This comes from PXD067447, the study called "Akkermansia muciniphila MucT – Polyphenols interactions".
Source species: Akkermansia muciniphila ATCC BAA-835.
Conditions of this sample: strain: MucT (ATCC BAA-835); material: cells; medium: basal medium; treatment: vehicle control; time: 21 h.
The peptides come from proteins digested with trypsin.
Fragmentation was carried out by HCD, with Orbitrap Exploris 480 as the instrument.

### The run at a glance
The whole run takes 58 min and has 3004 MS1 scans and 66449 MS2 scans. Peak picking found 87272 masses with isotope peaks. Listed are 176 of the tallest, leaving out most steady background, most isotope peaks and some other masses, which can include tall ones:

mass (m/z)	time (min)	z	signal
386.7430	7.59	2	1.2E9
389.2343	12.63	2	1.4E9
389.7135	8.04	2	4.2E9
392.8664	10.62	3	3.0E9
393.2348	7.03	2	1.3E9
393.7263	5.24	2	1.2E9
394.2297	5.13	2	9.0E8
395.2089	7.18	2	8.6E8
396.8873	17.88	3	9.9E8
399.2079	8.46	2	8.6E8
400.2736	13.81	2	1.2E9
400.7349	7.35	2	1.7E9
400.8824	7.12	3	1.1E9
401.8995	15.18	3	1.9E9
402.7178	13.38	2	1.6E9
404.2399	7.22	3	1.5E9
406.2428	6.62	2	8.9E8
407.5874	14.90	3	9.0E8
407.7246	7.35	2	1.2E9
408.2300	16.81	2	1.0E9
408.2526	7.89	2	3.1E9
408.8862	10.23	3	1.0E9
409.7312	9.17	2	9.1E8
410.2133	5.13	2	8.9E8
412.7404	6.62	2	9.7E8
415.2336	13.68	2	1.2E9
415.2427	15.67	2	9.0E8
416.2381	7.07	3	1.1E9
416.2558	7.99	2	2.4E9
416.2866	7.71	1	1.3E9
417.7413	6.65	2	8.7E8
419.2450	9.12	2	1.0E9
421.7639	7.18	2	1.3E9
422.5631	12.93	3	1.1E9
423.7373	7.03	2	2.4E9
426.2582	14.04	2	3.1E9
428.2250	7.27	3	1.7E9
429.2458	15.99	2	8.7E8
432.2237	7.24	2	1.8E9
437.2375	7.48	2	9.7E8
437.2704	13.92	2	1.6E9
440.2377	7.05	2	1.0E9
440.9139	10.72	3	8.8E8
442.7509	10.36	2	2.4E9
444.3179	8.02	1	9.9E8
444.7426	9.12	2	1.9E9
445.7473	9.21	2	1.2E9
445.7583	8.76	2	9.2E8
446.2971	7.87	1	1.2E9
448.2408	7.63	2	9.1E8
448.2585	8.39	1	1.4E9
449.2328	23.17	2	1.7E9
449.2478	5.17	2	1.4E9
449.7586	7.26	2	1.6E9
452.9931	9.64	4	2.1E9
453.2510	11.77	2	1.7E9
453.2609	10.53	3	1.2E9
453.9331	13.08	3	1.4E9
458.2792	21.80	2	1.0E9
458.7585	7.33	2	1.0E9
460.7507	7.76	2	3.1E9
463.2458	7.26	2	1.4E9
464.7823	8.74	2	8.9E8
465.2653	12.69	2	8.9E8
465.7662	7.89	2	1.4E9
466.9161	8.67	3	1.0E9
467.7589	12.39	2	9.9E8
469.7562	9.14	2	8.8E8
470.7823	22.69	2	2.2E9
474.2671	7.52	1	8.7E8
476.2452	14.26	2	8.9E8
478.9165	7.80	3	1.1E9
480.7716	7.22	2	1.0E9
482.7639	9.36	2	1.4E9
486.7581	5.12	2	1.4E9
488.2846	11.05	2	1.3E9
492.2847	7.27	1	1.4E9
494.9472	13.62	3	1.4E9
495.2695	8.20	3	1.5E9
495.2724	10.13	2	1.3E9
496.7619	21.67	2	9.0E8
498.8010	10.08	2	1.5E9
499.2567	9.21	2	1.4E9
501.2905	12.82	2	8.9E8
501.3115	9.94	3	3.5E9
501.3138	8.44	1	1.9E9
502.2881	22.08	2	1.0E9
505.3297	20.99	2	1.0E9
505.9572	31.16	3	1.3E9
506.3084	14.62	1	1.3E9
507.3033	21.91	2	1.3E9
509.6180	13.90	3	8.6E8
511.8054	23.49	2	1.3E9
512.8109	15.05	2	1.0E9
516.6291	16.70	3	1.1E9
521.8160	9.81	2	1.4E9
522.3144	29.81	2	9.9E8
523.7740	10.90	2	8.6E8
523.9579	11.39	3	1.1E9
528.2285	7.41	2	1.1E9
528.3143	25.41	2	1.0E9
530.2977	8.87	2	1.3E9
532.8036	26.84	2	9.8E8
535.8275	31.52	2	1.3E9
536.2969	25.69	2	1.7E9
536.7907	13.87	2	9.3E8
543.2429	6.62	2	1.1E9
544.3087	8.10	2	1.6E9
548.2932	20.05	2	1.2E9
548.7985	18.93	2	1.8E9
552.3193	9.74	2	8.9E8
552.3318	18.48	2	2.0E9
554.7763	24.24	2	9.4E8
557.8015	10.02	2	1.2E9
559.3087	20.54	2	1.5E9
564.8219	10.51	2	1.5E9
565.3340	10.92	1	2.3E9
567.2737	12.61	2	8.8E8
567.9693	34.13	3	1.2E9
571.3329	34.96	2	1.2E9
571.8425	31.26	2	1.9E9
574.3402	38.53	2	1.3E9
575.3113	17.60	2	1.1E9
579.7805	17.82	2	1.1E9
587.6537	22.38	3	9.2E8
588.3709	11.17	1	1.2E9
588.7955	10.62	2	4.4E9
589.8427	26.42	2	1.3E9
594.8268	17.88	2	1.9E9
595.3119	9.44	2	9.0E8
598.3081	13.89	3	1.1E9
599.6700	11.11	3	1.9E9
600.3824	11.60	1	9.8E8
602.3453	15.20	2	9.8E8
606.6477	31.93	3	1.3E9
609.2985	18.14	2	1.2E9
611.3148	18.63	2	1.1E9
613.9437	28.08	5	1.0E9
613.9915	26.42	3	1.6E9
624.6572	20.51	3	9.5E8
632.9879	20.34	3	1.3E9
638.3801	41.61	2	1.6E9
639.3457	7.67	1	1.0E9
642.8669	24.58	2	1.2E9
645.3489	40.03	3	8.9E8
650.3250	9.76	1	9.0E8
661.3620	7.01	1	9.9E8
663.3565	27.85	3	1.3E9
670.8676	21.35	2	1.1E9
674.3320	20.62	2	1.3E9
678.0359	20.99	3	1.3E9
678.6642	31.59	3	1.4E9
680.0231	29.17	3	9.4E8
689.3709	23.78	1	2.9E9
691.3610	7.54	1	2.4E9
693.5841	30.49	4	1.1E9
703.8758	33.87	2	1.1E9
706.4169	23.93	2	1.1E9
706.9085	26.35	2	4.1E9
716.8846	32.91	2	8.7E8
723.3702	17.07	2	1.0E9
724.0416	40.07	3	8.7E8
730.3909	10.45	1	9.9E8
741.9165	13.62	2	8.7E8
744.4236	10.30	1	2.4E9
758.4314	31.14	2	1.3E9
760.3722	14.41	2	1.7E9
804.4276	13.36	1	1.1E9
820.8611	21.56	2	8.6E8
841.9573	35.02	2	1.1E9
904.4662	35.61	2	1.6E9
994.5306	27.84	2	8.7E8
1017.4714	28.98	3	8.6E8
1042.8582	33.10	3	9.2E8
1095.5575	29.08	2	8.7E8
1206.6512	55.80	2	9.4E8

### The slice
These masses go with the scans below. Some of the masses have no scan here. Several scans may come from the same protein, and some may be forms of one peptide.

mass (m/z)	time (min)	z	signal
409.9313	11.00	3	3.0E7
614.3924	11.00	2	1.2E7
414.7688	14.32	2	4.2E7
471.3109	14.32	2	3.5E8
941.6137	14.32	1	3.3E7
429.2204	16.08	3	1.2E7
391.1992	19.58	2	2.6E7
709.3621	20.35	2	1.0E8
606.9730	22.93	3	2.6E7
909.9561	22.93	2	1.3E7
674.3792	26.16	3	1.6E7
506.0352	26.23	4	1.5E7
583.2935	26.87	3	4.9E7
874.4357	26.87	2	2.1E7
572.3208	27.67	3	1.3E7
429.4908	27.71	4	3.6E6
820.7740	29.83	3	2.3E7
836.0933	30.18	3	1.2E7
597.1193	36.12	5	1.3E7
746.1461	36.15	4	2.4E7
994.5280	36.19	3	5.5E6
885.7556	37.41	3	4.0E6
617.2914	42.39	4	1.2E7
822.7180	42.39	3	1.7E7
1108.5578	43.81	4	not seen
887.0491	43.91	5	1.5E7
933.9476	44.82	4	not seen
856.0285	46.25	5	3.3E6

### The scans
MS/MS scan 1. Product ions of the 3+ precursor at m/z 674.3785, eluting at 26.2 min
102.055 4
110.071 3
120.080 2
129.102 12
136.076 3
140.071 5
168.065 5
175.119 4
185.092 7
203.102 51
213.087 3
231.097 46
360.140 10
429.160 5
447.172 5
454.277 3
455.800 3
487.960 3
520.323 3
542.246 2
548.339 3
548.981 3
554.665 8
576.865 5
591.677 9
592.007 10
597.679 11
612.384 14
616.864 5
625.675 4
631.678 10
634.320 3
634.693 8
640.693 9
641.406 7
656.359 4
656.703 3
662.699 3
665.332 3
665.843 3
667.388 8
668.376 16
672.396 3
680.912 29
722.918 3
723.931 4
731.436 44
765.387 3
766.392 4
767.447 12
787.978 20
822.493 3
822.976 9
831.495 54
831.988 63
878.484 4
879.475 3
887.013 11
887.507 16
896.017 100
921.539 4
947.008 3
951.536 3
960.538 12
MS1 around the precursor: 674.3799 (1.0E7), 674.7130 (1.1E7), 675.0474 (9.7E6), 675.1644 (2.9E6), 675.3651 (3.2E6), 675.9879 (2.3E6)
Fragment annotation: immonium E 102.06, immonium H 110.07, y1-H2O 129.10, a2 203.10, b2-H2O 213.09, b2 231.10, b3 360.14, b4-H2O 429.16, b4 447.17, y7^2 455.80, y8^2 520.32, b5-H2O 542.25, y14^3 554.67, y9^2 576.87, y15^3 597.68, y10^2 612.38, b11^2 634.32, y16^3 640.69, y5 641.41, p-H2O^3 668.38, y11-NH3^2 672.40, y11^2 680.91, y12-NH3^2 722.92, y12^2 731.44, y13^2 787.98, y14-H2O^2 822.49, y14-NH3^2 822.98, y14^2 831.50, y15-H2O^2 887.01, y15-NH3^2 887.51, y15^2 896.02, y16-H2O^2 951.54, y16^2 960.54
Leading candidate: TEESLTHAIERIPQLRK - 99%
Source protein: succinate dehydrogenase (Amuc_0985, B2UQS9)

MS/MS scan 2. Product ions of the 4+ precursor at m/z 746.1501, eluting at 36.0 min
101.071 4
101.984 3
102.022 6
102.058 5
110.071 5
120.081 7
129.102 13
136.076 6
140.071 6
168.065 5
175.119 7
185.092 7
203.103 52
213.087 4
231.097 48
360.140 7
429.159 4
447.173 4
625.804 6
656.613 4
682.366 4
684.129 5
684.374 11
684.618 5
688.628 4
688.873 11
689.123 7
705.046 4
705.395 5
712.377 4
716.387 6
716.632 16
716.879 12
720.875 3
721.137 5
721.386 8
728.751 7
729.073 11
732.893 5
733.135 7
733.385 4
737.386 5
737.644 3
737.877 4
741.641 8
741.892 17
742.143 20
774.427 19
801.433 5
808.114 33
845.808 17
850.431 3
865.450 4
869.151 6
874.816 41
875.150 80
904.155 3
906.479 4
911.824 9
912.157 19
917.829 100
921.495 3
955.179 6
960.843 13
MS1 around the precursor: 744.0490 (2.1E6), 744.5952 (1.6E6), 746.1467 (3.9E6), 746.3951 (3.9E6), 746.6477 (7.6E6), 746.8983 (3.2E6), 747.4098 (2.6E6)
Against scan 1, the neutral mass is about 960.46 Da heavier. The peaks in common include scan 1's b2, b3 and b4. Moved by the same mass, divided by the ion's charge: scan 1's y14^3 to 874.82 (y21^3 here), y15^3 to 917.83 (y22^3 here), y16^3 to 960.84 (y23^3 here).
Fragment annotation: immonium Q 101.07, immonium H 110.07, immonium F 120.08, y1 175.12, a2 203.10, b2-H2O 213.09, b2 231.10, b3 360.14, b4-H2O 429.16, b4 447.17, b11-NH3^2 625.80, y22^4 688.63, y10^2 688.87, p-H2O^4 741.64, p-NH3^4 741.89, p-NH3^4 isotope 742.14, y18^3 774.43, y12^2 801.43, y19^3 808.11, y20^3 845.81, y6 850.43, b21^3 865.45, y21^3 874.82, y21^3 isotope 875.15, y22^3 917.83, y23^3 960.84
Leading candidate: TEESLTHAIERIPQLRKEFWENVR - 90%
Source protein: succinate dehydrogenase (Amuc_0985, B2UQS9)

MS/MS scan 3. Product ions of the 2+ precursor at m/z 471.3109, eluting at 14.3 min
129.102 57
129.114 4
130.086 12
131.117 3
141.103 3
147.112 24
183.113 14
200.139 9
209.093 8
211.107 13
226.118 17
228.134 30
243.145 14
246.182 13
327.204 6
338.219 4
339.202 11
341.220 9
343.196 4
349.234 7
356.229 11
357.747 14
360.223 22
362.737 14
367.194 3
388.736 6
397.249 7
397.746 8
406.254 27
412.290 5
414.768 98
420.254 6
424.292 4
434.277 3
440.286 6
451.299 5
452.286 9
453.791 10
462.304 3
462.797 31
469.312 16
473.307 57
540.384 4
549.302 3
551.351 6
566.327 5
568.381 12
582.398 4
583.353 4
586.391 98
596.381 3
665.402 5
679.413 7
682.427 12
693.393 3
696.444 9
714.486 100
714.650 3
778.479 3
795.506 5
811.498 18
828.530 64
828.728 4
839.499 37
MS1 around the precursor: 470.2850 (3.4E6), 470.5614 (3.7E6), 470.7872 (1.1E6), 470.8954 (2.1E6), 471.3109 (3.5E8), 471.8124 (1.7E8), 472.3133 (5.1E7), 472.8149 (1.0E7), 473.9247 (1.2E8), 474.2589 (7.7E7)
Fragment annotation: y1-H2O 129.10, y1-NH3 130.09, y1 147.11, a2 200.14, b2-NH3 211.11, b2 228.13, internal-NK 243.15, y2 246.18, internal-LNV 327.20, b3-H2O 338.22, b3-NH3 339.20, internal-LLN 341.22, y3-NH3 343.20, y6-NH3^2 349.23, b3 356.23, y6^2 357.75, y3 360.22, y7-NH3^2 406.25, y7^2 414.77, internal-LLNV 440.29, b4-H2O 451.30, b4-NH3 452.29, p-H2O^2 462.30, p-NH3^2 462.80, b4 469.31, y4 473.31, b5 582.40, y5 586.39, b6-NH3 679.41, b6 696.44, y6 714.49, b7-NH3 778.48, b7 795.51, y7-NH3 811.50, y7 828.53
Leading candidate: INKLLNVK - 99%
Source protein: succinate dehydrogenase (Amuc_0985, B2UQS9)

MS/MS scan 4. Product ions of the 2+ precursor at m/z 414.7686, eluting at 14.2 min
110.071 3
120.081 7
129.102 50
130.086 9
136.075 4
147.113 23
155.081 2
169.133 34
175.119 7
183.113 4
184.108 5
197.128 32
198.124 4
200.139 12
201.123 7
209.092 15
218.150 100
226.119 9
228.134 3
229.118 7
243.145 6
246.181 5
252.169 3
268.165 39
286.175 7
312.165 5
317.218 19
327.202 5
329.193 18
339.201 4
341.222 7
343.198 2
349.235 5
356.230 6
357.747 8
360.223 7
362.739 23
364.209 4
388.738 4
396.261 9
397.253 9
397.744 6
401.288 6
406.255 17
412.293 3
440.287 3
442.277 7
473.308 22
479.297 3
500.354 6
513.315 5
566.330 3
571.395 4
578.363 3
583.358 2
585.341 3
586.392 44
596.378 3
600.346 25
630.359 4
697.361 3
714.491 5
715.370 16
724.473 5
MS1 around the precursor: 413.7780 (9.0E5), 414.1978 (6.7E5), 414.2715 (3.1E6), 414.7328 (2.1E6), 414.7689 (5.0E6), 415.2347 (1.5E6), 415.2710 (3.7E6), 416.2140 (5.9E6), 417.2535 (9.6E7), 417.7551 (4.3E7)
Relative to scan 3, this peptide measures about 113.08 Da lighter. The two peak together, so the shorter may have broken off the longer in the ion source. Shared peaks include that scan's y1, y2, y3, y4, y5, y6 and y6^2. Moved by the same mass: that scan's b3 to 243.15 (b2 here), b4 to 356.23 (b3 here), b6 to 583.36 (b5 here).
Fragment annotation: y1-H2O 129.10, y1-NH3 130.09, y1 147.11, b2-NH3 226.12, b2 243.15, y2 246.18, internal-LNV 327.20, b3-NH3 339.20, y3-NH3 343.20, y6-NH3^2 349.24, b3 356.23, y6^2 357.75, y3 360.22, p-NH3^2 406.26, internal-LLNV 440.29, y4 473.31, b5-NH3 566.33, b5 583.36, y5 586.39, y6 714.49
Leading candidate: NKLLNVK - 99%
Source protein: succinate dehydrogenase (Amuc_0985, B2UQS9)

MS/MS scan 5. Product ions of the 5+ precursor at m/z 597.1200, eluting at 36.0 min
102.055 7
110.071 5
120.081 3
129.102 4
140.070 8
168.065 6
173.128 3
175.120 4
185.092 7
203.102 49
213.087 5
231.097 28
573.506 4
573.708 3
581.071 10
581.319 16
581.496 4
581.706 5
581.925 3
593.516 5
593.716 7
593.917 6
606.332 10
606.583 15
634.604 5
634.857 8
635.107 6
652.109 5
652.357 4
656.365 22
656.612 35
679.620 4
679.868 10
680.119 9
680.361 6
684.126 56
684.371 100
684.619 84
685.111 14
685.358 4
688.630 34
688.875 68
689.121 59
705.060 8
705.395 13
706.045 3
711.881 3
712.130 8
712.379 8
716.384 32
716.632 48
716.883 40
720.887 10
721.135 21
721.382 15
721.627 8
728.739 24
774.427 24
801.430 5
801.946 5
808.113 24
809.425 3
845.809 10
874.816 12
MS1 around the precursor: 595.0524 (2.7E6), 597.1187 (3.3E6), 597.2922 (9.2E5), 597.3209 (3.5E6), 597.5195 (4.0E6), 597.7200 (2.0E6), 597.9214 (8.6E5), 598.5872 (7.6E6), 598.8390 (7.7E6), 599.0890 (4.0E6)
The same neutral mass as scan 2, in a different charge state and at about the same time. Recurring here: that scan's b2, y1, y10^2, y12^2, y18^3, y19^3, y20^3 and y21^3.
Fragment annotation: immonium E 102.06, immonium H 110.07, immonium F 120.08, y1 175.12, a2 203.10, b2-H2O 213.09, b2 231.10, p-H2O^5 593.52, p-NH3^5 593.72, p-NH3^5 isotope 593.92, y10-H2O^2 679.87, y10-NH3^2 680.36, y10^2 688.88, y16^3 705.06, y16^3 isotope 705.40, y17^3 728.74, y18^3 774.43, y12^2 801.43, y19^3 808.11, y20^3 845.81, y21^3 874.82
Leading candidate: TEESLTHAIERIPQLRKEFWENVR - 90%
Source protein: succinate dehydrogenase (Amuc_0985, B2UQS9)

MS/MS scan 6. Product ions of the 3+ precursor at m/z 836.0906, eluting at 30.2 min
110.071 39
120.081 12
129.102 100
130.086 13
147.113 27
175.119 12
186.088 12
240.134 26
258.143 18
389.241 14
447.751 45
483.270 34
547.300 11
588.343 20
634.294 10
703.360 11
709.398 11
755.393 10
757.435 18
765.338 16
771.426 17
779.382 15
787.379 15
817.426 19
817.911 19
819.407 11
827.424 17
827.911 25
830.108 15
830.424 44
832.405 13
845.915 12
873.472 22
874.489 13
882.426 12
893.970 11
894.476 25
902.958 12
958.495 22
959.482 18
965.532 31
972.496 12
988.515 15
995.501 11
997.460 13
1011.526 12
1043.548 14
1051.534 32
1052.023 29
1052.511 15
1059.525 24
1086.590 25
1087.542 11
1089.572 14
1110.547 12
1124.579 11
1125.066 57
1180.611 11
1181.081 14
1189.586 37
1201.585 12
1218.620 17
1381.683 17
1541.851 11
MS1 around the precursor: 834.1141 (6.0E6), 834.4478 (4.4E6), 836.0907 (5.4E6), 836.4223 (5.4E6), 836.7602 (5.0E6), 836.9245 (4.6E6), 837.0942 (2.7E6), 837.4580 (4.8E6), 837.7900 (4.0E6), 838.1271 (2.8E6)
Fragment annotation: immonium F 120.08, y1-H2O 129.10, y1-NH3 130.09, y1 147.11, b2-H2O 240.13, b2 258.14, y3 389.24, y6 703.36, p-NH3^3 830.42, b15^2 845.92, y8 873.47, y17^2 893.97, y18^2 958.50, b17^2 959.48, y19^2 1051.53, y10 1059.53, y20^2 1125.07, y21-NH3^2 1181.08, y21^2 1189.59
Leading candidate: KEFWENVRVTGTADGINAELEK - 99%
Source protein: succinate dehydrogenase (Amuc_0985, B2UQS9)

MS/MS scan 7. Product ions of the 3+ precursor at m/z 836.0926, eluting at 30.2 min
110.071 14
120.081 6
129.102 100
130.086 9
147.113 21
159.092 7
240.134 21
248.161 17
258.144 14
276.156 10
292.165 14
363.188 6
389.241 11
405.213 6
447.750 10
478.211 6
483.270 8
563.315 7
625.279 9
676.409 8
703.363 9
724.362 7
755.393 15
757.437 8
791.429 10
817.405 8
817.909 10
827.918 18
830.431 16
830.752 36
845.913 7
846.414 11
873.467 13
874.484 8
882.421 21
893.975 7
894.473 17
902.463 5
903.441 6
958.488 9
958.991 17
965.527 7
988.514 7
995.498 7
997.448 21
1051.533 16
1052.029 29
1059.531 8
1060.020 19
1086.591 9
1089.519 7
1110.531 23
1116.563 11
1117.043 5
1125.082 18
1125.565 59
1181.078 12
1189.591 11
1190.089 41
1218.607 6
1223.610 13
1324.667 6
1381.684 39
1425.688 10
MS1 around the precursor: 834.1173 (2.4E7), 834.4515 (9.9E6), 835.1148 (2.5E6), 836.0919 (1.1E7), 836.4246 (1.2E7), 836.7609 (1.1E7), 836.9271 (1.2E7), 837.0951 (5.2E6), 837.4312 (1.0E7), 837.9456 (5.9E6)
Same precursor as scan 6 and at about the same time. Shared peaks include scan 6's y6, y8, y10, y17^2, y18^2, y19^2, y20^2 and y21^2.
Fragment annotation: immonium F 120.08, y1-H2O 129.10, y1-NH3 130.09, y1 147.11, immonium W 159.09, b2-H2O 240.13, b2 258.14, y2 276.16, y3 389.24, b3 405.21, y6 703.36, b12^2 724.36, b14^2 817.41, b14^2 isotope 817.91, p-NH3^3 830.43, b15^2 845.91, b15^2 isotope 846.41, y8 873.47, y17^2 893.98, b16^2 902.46, y18^2 958.49, y18^2 isotope 958.99, y19^2 1051.53, y19^2 isotope 1052.03, y10 1059.53, y20-NH3^2 1116.56, y20^2 1125.08, y21-NH3^2 1181.08, y21^2 1189.59
Leading candidate: KEFWENVRVTGTADGINAELEK - 99%
Source protein: succinate dehydrogenase (Amuc_0985, B2UQS9)
Further peaks fit a co-eluting peptide: YKGTLLDGTVFDDTK/2 at m/z 836.93, with y2 248.16, b2 292.17, y3 363.19, y4 478.21, b5 563.32, y5 625.28, b7 791.43, y8 882.42, y9 997.45, y10 1110.53, y11 1223.61, y12 1324.67, y13 1381.68, b13 1425.69

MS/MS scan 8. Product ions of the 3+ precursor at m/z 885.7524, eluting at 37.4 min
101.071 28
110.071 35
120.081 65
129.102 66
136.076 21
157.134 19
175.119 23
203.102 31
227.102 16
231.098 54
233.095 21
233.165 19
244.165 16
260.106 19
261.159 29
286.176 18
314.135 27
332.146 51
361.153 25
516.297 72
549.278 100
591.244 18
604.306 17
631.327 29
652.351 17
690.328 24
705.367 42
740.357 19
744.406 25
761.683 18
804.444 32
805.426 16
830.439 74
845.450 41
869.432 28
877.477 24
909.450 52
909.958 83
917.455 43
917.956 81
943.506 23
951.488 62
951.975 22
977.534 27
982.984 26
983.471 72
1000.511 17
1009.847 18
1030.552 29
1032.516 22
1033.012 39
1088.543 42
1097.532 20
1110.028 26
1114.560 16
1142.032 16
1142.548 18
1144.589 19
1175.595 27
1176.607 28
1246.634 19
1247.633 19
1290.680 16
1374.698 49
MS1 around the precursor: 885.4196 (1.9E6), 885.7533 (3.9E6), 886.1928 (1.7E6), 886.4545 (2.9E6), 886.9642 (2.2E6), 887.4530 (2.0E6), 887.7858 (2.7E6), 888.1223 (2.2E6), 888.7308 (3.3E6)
Fragment annotation: none made
Leading candidate: no confident match

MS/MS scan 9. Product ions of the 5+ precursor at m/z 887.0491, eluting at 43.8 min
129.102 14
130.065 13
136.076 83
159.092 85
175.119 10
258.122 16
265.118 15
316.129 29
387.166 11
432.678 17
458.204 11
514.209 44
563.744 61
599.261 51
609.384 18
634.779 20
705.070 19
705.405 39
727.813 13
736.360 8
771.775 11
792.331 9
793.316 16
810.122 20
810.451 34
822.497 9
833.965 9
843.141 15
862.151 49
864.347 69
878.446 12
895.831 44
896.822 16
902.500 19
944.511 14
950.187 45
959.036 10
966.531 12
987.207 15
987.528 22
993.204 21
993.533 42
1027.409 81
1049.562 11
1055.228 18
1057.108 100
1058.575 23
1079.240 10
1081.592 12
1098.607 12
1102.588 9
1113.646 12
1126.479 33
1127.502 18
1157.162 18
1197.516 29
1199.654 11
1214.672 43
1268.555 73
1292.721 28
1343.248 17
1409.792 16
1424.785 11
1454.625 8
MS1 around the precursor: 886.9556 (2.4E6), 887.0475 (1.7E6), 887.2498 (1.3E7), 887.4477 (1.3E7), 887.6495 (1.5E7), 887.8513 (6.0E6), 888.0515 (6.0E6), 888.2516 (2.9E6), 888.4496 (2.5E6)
Fragment annotation: immonium Y 136.08, immonium W 159.09, y1 175.12, internal-AW 258.12, internal-YT 265.12, internal-WE 316.13, internal-AWE 387.17, b7^2 432.68, internal-AAWE 458.20, b8^2 514.21, b9^2 563.74, b10^2 599.26, y5 609.38, b11^2 634.78, y18^3 705.07, y12^2 705.41, b12^2 727.81, y20^3 771.78, b13^2 792.33, b6 793.32, y21^3 810.12, y21^3 isotope 810.45, y7 822.50, y14^2 833.97, y22^3 843.14, y23^3 862.15, b7 864.35, y24^3 895.83, y15^2 902.50, y25^3 950.19, y16^2 959.04, y26^3 993.20, y26^3 isotope 993.53, b8 1027.41, y27^3 1055.23, y18^2 1057.11, y9-NH3 1081.59, y9 1098.61, y29^3 1102.59, y19^2 1113.65, b9 1126.48, y20^2 1157.16, b10 1197.52, y10 1199.65, y21^2 1214.67, b11 1268.56, y23^2 1292.72, y24^2 1343.25, y12 1409.79, y25^2 1424.79, b12 1454.63
Leading candidate: RNDDEYAYVAAWEYTGVDSLPVLHKEPLTFENVHLAIR - 99%
Source protein: succinate dehydrogenase (Amuc_0985, B2UQS9)

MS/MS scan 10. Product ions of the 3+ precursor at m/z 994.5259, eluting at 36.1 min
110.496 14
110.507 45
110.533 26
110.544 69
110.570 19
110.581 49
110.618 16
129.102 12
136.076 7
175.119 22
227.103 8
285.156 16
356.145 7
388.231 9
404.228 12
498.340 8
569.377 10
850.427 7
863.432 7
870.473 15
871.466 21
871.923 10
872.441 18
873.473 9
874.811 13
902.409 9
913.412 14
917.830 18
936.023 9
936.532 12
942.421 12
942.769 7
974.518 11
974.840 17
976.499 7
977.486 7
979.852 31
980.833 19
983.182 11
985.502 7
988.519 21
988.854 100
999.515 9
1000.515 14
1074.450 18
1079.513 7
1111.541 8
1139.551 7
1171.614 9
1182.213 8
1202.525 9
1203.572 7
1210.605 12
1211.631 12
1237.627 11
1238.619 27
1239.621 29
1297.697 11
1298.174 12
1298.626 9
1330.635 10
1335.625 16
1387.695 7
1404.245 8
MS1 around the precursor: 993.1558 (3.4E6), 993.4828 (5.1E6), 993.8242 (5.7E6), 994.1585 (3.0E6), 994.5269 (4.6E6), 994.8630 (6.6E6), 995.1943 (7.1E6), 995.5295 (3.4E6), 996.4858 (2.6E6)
Same neutral mass as scan 2, in a different charge state and at about the same time. The peaks in common include scan 2's y1, y6 and y22^3.
Fragment annotation: y1 175.12, y3 388.23, y6 850.43, y22^3 917.83, y14^2 936.02, y14^2 isotope 936.53, p-H2O^3 988.52, p-NH3^3 988.85, b10 1111.54, b21^2 1297.70, b23^2 1404.25
Leading candidate: TEESLTHAIERIPQLRKEFWENVR - 60%
Source protein: succinate dehydrogenase (Amuc_0985, B2UQS9), if the peptide is right

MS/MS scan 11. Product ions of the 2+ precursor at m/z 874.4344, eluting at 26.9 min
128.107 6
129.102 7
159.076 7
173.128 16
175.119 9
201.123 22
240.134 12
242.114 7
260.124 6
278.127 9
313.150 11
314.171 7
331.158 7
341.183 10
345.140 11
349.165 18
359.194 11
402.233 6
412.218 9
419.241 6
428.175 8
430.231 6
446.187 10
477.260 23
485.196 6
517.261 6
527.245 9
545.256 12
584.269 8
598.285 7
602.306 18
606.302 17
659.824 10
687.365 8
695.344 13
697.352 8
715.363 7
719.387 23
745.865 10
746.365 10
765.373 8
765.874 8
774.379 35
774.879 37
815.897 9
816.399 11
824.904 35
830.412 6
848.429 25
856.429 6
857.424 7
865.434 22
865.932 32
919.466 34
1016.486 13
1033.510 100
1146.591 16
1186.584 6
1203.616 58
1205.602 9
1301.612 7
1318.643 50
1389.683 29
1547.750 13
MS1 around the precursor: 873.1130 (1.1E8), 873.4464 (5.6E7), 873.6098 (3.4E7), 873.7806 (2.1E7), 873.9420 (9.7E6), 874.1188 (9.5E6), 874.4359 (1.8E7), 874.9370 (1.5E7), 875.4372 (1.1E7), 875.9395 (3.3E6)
Fragment annotation: internal-TG 159.08, a2 173.13, y1 175.12, b2 201.12, b3-H2O 240.13, internal-TGT-H2O 242.11, internal-TGT 260.12, y2 278.13, internal-AEL 314.17, b4-H2O 341.18, internal-GTAD 345.14, y3 349.17, b4 359.19, a5 402.23, b5-H2O 412.22, b5 430.23, y4 477.26, y9^2 517.26, b6-H2O 527.25, b6 545.26, b7-H2O 584.27, y11^2 602.31, y5 606.30, y12^2 659.82, a8 687.37, y13^2 695.34, b8-H2O 697.35, b8 715.36, y6 719.39, y14^2 745.87, y14^2 isotope 746.37, y15-H2O^2 765.37, y15-H2O^2 isotope 765.87, y15^2 774.38, y15^2 isotope 774.88, y16-H2O^2 815.90, y16-H2O^2 isotope 816.40, y16^2 824.90, y7-H2O 830.41, y7 848.43, p-H2O^2 865.43, p-H2O^2 isotope 865.93, y8 919.47, y9-NH3 1016.49, y9 1033.51, y10 1146.59, y11-NH3 1186.58, y11 1203.62, y12-NH3 1301.61, y12 1318.64, y13 1389.68, y15 1547.75
Leading candidate: VTGTADGINAELEKACR - 99%
Source protein: succinate dehydrogenase (Amuc_0985, B2UQS9)

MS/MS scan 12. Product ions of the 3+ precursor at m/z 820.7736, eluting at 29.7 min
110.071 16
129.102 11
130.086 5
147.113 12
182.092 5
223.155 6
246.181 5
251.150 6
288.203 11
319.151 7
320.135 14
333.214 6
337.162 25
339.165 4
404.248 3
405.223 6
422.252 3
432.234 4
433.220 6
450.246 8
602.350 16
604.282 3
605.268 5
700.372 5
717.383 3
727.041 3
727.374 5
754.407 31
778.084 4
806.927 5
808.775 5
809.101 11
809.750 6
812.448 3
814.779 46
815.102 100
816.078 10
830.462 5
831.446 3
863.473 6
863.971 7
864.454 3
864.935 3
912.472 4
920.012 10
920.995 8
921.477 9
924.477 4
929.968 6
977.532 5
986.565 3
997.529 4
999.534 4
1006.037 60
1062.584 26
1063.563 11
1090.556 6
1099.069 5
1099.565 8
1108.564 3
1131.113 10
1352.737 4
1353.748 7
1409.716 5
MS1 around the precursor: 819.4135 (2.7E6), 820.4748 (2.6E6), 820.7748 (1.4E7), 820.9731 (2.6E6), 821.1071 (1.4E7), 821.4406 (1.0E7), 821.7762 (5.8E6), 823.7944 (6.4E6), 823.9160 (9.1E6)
Fragment annotation: none made
Leading candidate: no confident match

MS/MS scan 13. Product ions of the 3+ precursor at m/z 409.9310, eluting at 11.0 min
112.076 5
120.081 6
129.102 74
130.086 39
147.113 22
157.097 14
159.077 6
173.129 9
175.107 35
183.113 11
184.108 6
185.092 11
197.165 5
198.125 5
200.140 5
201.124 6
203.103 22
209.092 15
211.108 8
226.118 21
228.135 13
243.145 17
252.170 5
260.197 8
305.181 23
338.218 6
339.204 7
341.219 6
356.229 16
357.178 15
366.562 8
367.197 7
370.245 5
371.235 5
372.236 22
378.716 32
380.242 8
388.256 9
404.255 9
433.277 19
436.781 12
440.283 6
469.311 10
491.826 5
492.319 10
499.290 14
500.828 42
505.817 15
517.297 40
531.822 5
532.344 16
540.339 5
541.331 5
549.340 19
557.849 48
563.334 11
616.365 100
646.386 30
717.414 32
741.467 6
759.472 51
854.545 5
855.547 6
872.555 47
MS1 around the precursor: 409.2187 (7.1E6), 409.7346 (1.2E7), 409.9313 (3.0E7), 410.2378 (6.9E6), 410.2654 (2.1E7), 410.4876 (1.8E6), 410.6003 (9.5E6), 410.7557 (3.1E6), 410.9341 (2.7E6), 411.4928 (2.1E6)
Relative to scan 3, the neutral mass is about 286.16 Da heavier. Shared peaks include scan 3's b2, b3, b4 and y1. Shifted by that mass, divided by the ion's charge: that scan's y2 to 532.34 (y5 here), y3 to 646.39 (y6 here), y4 to 759.47 (y7 here), y5 to 872.56 (y8 here), y6^2 to 500.83 (y9^2 here).
Fragment annotation: y1-H2O 129.10, y1-NH3 130.09, y1 147.11, internal-GT 159.08, a2 200.14, b2-NH3 211.11, b2 228.14, internal-NK 243.15, y3 305.18, b3-H2O 338.22, b3-NH3 339.20, internal-LLN 341.22, b3 356.23, y7-H2O^2 371.24, y10^3 372.24, y7^2 380.24, p-NH3^3 404.26, y4 433.28, y8^2 436.78, internal-LLNV 440.28, b4 469.31, y9-H2O^2 491.83, y9-NH3^2 492.32, y9^2 500.83, y5 532.34, y10-NH3^2 549.34, y10^2 557.85, y6 646.39, y7-H2O 741.47, y7 759.47, y8-H2O 854.55, y8 872.56
Leading candidate: INKLLNVKGTK - 99%
Source protein: succinate dehydrogenase (Amuc_0985, B2UQS9)
Further peaks fit a co-eluting peptide: TTVEQLK/2 at m/z 409.73, with b2 203.10, y2 260.20, y3 388.26, y4 517.30, y5 616.37, y6 717.41

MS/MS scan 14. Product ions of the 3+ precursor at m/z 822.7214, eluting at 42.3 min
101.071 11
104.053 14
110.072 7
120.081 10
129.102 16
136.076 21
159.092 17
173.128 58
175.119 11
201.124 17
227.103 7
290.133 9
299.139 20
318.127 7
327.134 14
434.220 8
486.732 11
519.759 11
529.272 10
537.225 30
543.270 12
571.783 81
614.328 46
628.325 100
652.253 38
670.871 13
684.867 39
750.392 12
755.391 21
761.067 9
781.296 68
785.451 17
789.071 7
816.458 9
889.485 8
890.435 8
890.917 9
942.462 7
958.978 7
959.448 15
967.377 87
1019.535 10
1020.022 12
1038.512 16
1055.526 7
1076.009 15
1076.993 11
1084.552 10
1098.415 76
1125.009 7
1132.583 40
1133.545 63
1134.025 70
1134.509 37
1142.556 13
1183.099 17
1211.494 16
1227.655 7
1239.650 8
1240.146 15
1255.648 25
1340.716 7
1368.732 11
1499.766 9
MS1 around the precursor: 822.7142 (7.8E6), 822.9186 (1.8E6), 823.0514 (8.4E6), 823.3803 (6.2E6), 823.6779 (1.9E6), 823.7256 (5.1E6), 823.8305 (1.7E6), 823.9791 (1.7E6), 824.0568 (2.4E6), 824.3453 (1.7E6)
Fragment annotation: immonium M 104.05, immonium H 110.07, immonium F 120.08, immonium W 159.09, a2 173.13, y1 175.12, b2 201.12, internal-MW-CO 290.13, internal-MW 318.13, y4 434.22, b8^2 486.73, y5 537.23, b9^2 543.27, b10^2 571.78, b11^2 628.33, y6 652.25, b12^2 684.87, b13^2 750.39, y7 781.30, y15^2 890.44, y8 967.38, y18^2 1076.01, y9 1098.42, y19-NH3^2 1125.01, b10 1142.56, y10 1211.49, a11 1227.66, b11 1255.65, b12 1368.73, b13 1499.77
Leading candidate: TVDSFHRELGLIMWEDCGMAR - 99%
Source protein: succinate dehydrogenase (Amuc_0985, B2UQS9)

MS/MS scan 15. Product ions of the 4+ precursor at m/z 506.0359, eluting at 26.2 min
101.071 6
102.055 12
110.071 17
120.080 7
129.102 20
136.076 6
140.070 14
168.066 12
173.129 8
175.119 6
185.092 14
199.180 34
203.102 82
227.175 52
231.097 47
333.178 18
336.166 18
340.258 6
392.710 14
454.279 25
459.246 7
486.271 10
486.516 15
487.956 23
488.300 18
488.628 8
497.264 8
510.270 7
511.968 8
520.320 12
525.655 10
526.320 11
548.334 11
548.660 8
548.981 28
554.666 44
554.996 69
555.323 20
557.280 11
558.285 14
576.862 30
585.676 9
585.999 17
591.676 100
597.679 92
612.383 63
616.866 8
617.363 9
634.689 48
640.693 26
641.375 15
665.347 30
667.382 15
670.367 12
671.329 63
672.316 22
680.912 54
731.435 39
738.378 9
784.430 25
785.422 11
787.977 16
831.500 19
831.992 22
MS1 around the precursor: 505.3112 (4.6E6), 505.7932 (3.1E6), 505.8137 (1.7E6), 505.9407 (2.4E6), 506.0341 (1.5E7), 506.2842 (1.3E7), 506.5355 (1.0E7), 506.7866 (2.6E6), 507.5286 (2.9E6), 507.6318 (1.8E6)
The same neutral mass as scan 1, at another charge and at about the same time. The peaks in common include scan 1's y10^2, y11^2, y12^2, y13^2, y14^2, y14^3, y15^3 and y16^3.
Fragment annotation: immonium Q 101.07, immonium E 102.06, immonium H 110.07, y1-H2O 129.10, a2 203.10, b2 231.10, y11^3 454.28, y12^3 487.96, y8^2 520.32, y13^3 525.66, y14^3 554.67, y14^3 isotope 555.00, y9^2 576.86, y15^3 597.68, y10^2 612.38, y16^3 640.69, y11^2 680.91, y12^2 731.44, y13^2 787.98, y14^2 831.50
Leading candidate: TEESLTHAIERIPQLRK - 99%
Source protein: succinate dehydrogenase (Amuc_0985, B2UQS9)

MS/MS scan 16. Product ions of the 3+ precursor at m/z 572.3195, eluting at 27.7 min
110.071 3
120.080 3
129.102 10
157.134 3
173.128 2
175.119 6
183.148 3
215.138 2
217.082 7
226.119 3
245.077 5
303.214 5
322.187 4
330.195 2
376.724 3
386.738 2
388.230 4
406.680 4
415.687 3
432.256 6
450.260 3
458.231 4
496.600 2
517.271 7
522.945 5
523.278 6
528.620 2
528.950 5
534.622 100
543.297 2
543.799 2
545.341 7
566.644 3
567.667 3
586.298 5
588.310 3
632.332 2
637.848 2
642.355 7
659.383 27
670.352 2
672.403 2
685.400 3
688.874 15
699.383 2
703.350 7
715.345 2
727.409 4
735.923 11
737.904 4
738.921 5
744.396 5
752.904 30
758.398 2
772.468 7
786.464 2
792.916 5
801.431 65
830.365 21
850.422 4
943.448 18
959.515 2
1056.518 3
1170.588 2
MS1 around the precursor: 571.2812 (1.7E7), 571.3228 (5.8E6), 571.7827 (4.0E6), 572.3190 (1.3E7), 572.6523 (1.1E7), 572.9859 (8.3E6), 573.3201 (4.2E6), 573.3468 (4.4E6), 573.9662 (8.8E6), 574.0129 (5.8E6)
Against scan 5, the neutral mass is about 1266.63 Da lighter. The peaks in common include scan 5's y1, y10^2 and y12^2.
Fragment annotation: immonium F 120.08, y1 175.12, a2 183.15, y3 388.23, y4 517.27, y12^3 534.62, p-NH3^3 566.64, y9^2 632.33, y10^2 688.87, y5 703.35, y11-NH3^2 744.40, y11^2 752.90, y12-NH3^2 792.92, y12^2 801.43, y6 850.42
Leading candidate: IPQLRKEFWENVR - 99%
Source protein: succinate dehydrogenase (Amuc_0985, B2UQS9)

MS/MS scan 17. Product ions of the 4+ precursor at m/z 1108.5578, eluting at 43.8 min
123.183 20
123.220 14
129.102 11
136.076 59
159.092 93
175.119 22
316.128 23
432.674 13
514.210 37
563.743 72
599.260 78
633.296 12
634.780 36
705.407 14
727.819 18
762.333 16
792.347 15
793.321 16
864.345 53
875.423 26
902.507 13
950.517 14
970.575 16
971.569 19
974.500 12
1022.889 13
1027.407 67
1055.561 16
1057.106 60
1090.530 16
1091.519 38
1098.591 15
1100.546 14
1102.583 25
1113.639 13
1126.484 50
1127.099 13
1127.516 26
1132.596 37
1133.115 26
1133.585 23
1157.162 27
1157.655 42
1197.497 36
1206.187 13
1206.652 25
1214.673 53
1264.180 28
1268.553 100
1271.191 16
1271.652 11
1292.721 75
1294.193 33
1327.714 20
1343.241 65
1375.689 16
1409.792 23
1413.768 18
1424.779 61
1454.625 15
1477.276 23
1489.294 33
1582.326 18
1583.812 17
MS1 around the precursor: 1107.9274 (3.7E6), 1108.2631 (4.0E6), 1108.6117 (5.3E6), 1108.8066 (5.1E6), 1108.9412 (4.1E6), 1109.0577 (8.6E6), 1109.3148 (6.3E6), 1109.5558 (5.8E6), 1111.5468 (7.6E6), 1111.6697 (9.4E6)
Same neutral mass as scan 9, at another charge and at about the same time. Shared peaks include that scan's y18^2, y19^2, y20^2, y21^2, y23^2, y24^2, y25^2 and y29^3.
Fragment annotation: immonium Y 136.08, immonium W 159.09, y1 175.12, internal-WE 316.13, b7^2 432.67, b8^2 514.21, b9^2 563.74, b10^2 599.26, b11^2 634.78, y12^2 705.41, b12^2 727.82, b13^2 792.35, b6 793.32, b7 864.35, y15^2 902.51, y16-NH3^2 950.52, b8 1027.41, y18^2 1057.11, y9 1098.59, y29^3 1102.58, y19^2 1113.64, b9 1126.48, y20^2 1157.16, y20^2 isotope 1157.66, b10 1197.50, y21^2 1214.67, y22^2 1264.18, b11 1268.55, y23^2 1292.72, y24^2 1343.24, y12 1409.79, y25^2 1424.78, b12 1454.63, y26^2 1489.29, y27^2 1582.33
Leading candidate: RNDDEYAYVAAWEYTGVDSLPVLHKEPLTFENVHLAIR - 98%
Source protein: succinate dehydrogenase (Amuc_0985, B2UQS9)

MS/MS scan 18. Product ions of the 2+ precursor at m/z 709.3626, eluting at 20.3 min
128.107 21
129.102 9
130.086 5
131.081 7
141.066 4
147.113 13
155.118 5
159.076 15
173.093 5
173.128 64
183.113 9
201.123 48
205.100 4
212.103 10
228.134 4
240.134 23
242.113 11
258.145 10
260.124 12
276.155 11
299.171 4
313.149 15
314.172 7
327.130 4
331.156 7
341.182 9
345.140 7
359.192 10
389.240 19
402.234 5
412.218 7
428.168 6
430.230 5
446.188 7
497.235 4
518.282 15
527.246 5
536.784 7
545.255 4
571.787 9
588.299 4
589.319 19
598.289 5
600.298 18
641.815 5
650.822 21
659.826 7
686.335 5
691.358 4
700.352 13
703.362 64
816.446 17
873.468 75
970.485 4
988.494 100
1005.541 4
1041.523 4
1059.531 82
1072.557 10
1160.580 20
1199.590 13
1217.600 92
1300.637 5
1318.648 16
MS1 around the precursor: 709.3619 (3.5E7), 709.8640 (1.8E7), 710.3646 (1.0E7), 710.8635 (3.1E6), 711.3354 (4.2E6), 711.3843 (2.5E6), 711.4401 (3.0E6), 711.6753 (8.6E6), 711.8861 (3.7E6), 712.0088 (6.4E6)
Compared with scan 11, this peptide measures about 330.14 Da lighter. Shared peaks include scan 11's b2, b4, b5 and b6. Shifted by that mass: that scan's y4 to 147.11 (y1 here), y5 to 276.16 (y2 here), y6 to 389.24 (y3 here), y7 to 518.28 (y4 here), y8 to 589.32 (y5 here).
Fragment annotation: y1-H2O 129.10, y1-NH3 130.09, internal-TG-CO 131.08, internal-TG-H2O 141.07, y1 147.11, internal-TG 159.08, internal-TA 173.09, a2 173.13, b2-H2O 183.11, b2 201.12, internal-IN 228.13, b3-H2O 240.13, internal-TGT-H2O 242.11, b3 258.15, internal-TGT 260.12, y2 276.16, internal-INA 299.17, internal-AEL 314.17, b4-H2O 341.18, internal-GTAD 345.14, b4 359.19, y3 389.24, a5 402.23, b5-H2O 412.22, b5 430.23, y4 518.28, b6-H2O 527.25, b6 545.26, y11-H2O^2 571.79, y5 589.32, y12-H2O^2 600.30, y13-H2O^2 650.82, y13^2 659.83, y6-NH3 686.34, p-H2O^2 700.35, y6 703.36, y7 816.45, y8 873.47, y9-H2O 970.49, y9 988.49, y10-H2O 1041.52, y10 1059.53, y11 1160.58, y12-H2O 1199.59, y12 1217.60, y13-H2O 1300.64, y13 1318.65
Leading candidate: VTGTADGINAELEK - 99%
Source protein: succinate dehydrogenase (Amuc_0985, B2UQS9)

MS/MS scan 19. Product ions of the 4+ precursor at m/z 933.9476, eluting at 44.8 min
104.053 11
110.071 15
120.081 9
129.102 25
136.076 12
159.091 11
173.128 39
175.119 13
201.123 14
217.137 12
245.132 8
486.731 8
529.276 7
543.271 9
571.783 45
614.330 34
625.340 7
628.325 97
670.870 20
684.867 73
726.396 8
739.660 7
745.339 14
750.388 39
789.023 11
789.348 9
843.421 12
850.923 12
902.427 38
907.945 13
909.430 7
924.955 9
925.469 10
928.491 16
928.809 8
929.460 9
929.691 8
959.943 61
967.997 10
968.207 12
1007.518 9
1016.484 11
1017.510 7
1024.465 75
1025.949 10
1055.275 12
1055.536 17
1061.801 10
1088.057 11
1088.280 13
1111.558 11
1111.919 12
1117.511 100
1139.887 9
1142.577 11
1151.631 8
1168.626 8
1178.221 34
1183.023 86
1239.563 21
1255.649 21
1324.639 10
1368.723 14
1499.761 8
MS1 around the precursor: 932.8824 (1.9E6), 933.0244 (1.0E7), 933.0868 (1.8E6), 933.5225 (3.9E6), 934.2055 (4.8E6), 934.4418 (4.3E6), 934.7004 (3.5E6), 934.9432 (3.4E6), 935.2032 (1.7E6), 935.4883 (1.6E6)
Relative to scan 14, this peptide measures about 1266.62 Da heavier. The peaks in common include scan 14's b10^2, b11, b11^2, b12, b12^2, b13, b13^2 and y1.
Fragment annotation: immonium M 104.05, immonium H 110.07, immonium F 120.08, immonium W 159.09, a2 173.13, y1 175.12, b2 201.12, internal-IM-CO 217.14, internal-IM 245.13, b8^2 486.73, b9^2 543.27, b10^2 571.78, y5 625.34, b11^2 628.33, b12^2 684.87, y6 726.40, y19^3 745.34, b13^2 750.39, y20^3 789.02, b7 843.42, y15^2 850.92, y16^2 902.43, b15^2 907.95, p-H2O^4 929.46, p-NH3^4 929.69, y17^2 959.94, y18^2 1024.47, y9 1055.54, y19^2 1117.51, y29^3 1139.89, b10 1142.58, y30^3 1178.22, y20^2 1183.02, y21^2 1239.56, b11 1255.65, y23^2 1324.64, b12 1368.72, b13 1499.76
Leading candidate: TVDSFHRELGLIMWEDCGMARTEESLTHAIER - 99%
Source protein: succinate dehydrogenase (Amuc_0985, B2UQS9)

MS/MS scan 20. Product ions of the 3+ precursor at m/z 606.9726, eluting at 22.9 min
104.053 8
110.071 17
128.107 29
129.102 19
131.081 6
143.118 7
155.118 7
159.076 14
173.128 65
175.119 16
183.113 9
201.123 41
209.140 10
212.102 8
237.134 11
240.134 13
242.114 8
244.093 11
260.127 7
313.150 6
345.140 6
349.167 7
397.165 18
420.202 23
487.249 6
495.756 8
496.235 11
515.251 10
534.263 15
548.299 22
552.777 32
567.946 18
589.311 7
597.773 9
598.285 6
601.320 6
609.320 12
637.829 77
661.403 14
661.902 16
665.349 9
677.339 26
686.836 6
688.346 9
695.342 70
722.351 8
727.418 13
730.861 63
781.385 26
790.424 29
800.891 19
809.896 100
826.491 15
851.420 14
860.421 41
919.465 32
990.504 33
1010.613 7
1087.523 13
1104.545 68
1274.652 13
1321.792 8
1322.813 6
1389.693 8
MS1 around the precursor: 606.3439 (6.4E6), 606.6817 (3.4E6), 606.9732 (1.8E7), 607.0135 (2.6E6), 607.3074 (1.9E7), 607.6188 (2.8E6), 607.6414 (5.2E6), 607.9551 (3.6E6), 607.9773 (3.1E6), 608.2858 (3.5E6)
Against scan 11, this peptide measures about 71.04 Da heavier. Shared peaks include scan 11's b2 and y1. Shifted by that mass: scan 11's y2 to 349.17, y3 to 420.20, y4 to 548.30, y5 to 677.34, y6 to 790.42.
Fragment annotation: internal-TG-CO 131.08, internal-TG 159.08, a2 173.13, y1 175.12, b2-H2O 183.11, b2 201.12, b3-H2O 240.13, internal-ADG 244.09, internal-GTAD 345.14, y2 349.17, y3 420.20, y8^2 495.76, y4 548.30, y9^2 552.78, y10^2 609.32, y11^2 637.83, y5 677.34, y12-NH3^2 686.84, y12^2 695.34, y13-NH3^2 722.35, y13^2 730.86, y14^2 781.39, y6 790.42, y15-H2O^2 800.89, y15^2 809.90, y16-H2O^2 851.42, y16^2 860.42, y7 919.47, y8 990.50, y9-NH3 1087.52, y9 1104.55, y11 1274.65
Leading candidate: VTGTADGINAELEKAC(pam)R - 90%
Source protein: succinate dehydrogenase (Amuc_0985, B2UQS9)

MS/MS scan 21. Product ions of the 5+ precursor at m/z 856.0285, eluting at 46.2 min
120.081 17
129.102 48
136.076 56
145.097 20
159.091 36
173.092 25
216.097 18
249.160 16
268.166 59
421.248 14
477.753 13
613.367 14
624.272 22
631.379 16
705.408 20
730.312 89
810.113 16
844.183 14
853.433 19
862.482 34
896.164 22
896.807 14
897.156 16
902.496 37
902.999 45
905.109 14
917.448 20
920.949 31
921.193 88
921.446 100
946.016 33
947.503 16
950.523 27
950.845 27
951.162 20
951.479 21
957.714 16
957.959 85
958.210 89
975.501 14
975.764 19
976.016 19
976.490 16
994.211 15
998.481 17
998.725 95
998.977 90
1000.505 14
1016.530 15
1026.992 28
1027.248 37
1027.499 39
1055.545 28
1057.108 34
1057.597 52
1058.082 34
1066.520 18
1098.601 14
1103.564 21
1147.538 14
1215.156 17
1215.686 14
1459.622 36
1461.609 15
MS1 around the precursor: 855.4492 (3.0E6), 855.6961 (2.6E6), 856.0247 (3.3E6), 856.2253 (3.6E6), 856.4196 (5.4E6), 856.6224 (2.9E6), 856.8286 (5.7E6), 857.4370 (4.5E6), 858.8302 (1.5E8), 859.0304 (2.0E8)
Fragment annotation: immonium F 120.08, immonium Y 136.08, immonium W 159.09, y12^2 705.41, y21^3 810.11, y15^2 902.50, y15^2 isotope 903.00, y16-NH3^2 950.52, y18^2 1057.11, y9 1098.60
Leading candidate: NDDEYAYVAAWEYTGVDSLPVLHKEPLTFENVHLAIR at M+1 - 40%
Source protein: succinate dehydrogenase (Amuc_0985, B2UQS9), if the peptide is right

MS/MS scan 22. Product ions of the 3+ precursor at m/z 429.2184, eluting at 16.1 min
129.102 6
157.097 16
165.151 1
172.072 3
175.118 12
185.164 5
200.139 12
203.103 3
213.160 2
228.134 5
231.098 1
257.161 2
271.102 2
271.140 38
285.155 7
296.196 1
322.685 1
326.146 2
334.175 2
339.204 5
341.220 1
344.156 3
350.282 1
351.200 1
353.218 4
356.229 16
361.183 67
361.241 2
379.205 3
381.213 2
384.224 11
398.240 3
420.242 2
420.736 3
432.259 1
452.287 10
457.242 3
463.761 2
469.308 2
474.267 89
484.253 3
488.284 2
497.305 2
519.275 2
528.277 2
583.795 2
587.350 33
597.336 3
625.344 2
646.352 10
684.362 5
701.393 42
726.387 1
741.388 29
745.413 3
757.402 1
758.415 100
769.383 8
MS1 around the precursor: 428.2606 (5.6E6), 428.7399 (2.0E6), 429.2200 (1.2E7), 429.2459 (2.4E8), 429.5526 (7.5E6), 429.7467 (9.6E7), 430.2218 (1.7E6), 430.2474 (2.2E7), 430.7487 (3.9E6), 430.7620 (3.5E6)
Against scan 1, the neutral mass is about 735.48 Da lighter. Recurring here: that scan's b2. Shifted by that mass, divided by the ion's charge: that scan's y13^2 to 420.24 (y7^2 here), y14^2 to 463.76 (y8^2 here), y15^2 to 528.28 (y9^2 here).
Fragment annotation: y1 175.12, a2 203.10, b2 231.10, y7^2 420.24, y8^2 463.76, y4 488.28, y9-H2O^2 519.28, y9^2 528.28, y10-H2O^2 583.80, y5 625.34, y6 726.39
Leading candidate: TEESLTHAIER - 90%
Source protein: succinate dehydrogenase (Amuc_0985, B2UQS9)
Further peaks fit a co-eluting peptide: VGNLIGER/2 at m/z 429.25, with b2 157.10, b3 271.14, y3 361.18, b4 384.22, y4 474.27, y5 587.35, y6 701.39, y7 758.42

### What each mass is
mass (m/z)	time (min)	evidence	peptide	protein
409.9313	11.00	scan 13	INKLLNVKGTK	succinate dehydrogenase (B2UQS9)
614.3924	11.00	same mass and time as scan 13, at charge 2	INKLLNVKGTK	succinate dehydrogenase (B2UQS9)
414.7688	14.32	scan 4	NKLLNVK	succinate dehydrogenase (B2UQS9)
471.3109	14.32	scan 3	INKLLNVK	succinate dehydrogenase (B2UQS9)
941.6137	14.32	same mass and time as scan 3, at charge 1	INKLLNVK	succinate dehydrogenase (B2UQS9)
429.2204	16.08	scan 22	TEESLTHAIER	succinate dehydrogenase (B2UQS9)
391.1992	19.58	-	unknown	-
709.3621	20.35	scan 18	VTGTADGINAELEK	succinate dehydrogenase (B2UQS9)
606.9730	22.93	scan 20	VTGTADGINAELEKAC(pam)R	succinate dehydrogenase (B2UQS9)
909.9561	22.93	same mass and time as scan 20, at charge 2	VTGTADGINAELEKAC(pam)R	succinate dehydrogenase (B2UQS9)
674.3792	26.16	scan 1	TEESLTHAIERIPQLRK	succinate dehydrogenase (B2UQS9)
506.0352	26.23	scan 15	TEESLTHAIERIPQLRK	succinate dehydrogenase (B2UQS9)
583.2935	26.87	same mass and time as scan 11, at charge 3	VTGTADGINAELEKACR	succinate dehydrogenase (B2UQS9)
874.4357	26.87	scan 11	VTGTADGINAELEKACR	succinate dehydrogenase (B2UQS9)
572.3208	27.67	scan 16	IPQLRKEFWENVR	succinate dehydrogenase (B2UQS9)
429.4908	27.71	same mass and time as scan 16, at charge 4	IPQLRKEFWENVR	succinate dehydrogenase (B2UQS9)
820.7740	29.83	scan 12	unknown	-
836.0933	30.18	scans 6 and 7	KEFWENVRVTGTADGINAELEK	succinate dehydrogenase (B2UQS9)
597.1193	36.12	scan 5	TEESLTHAIERIPQLRKEFWENVR	succinate dehydrogenase (B2UQS9)
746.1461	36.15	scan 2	TEESLTHAIERIPQLRKEFWENVR	succinate dehydrogenase (B2UQS9)
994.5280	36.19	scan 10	TEESLTHAIERIPQLRKEFWENVR (uncertain)	succinate dehydrogenase (B2UQS9), if the peptide is right
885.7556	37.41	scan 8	unknown	-
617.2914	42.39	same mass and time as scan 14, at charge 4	TVDSFHRELGLIMWEDCGMAR	succinate dehydrogenase (B2UQS9)
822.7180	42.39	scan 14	TVDSFHRELGLIMWEDCGMAR	succinate dehydrogenase (B2UQS9)
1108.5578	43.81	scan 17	RNDDEYAYVAAWEYTGVDSLPVLHKEPLTFENVHLAIR	succinate dehydrogenase (B2UQS9)
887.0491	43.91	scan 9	RNDDEYAYVAAWEYTGVDSLPVLHKEPLTFENVHLAIR	succinate dehydrogenase (B2UQS9)
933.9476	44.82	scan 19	TVDSFHRELGLIMWEDCGMARTEESLTHAIER	succinate dehydrogenase (B2UQS9)
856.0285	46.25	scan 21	NDDEYAYVAAWEYTGVDSLPVLHKEPLTFENVHLAIR at M+1 (only a guess)	succinate dehydrogenase (B2UQS9), if the peptide is right

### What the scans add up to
- Scans 1, 2, 3, 4, 5, 6, 7, 9, 11, 13, 14, 15, 16, 17, 18, 19, 20 and 22: 13 peptides of succinate dehydrogenase (Amuc_0985, B2UQS9). These scans cover residues 501-573 and 612-649 of its 652 residues. Scans 10 and 21 may belong here too.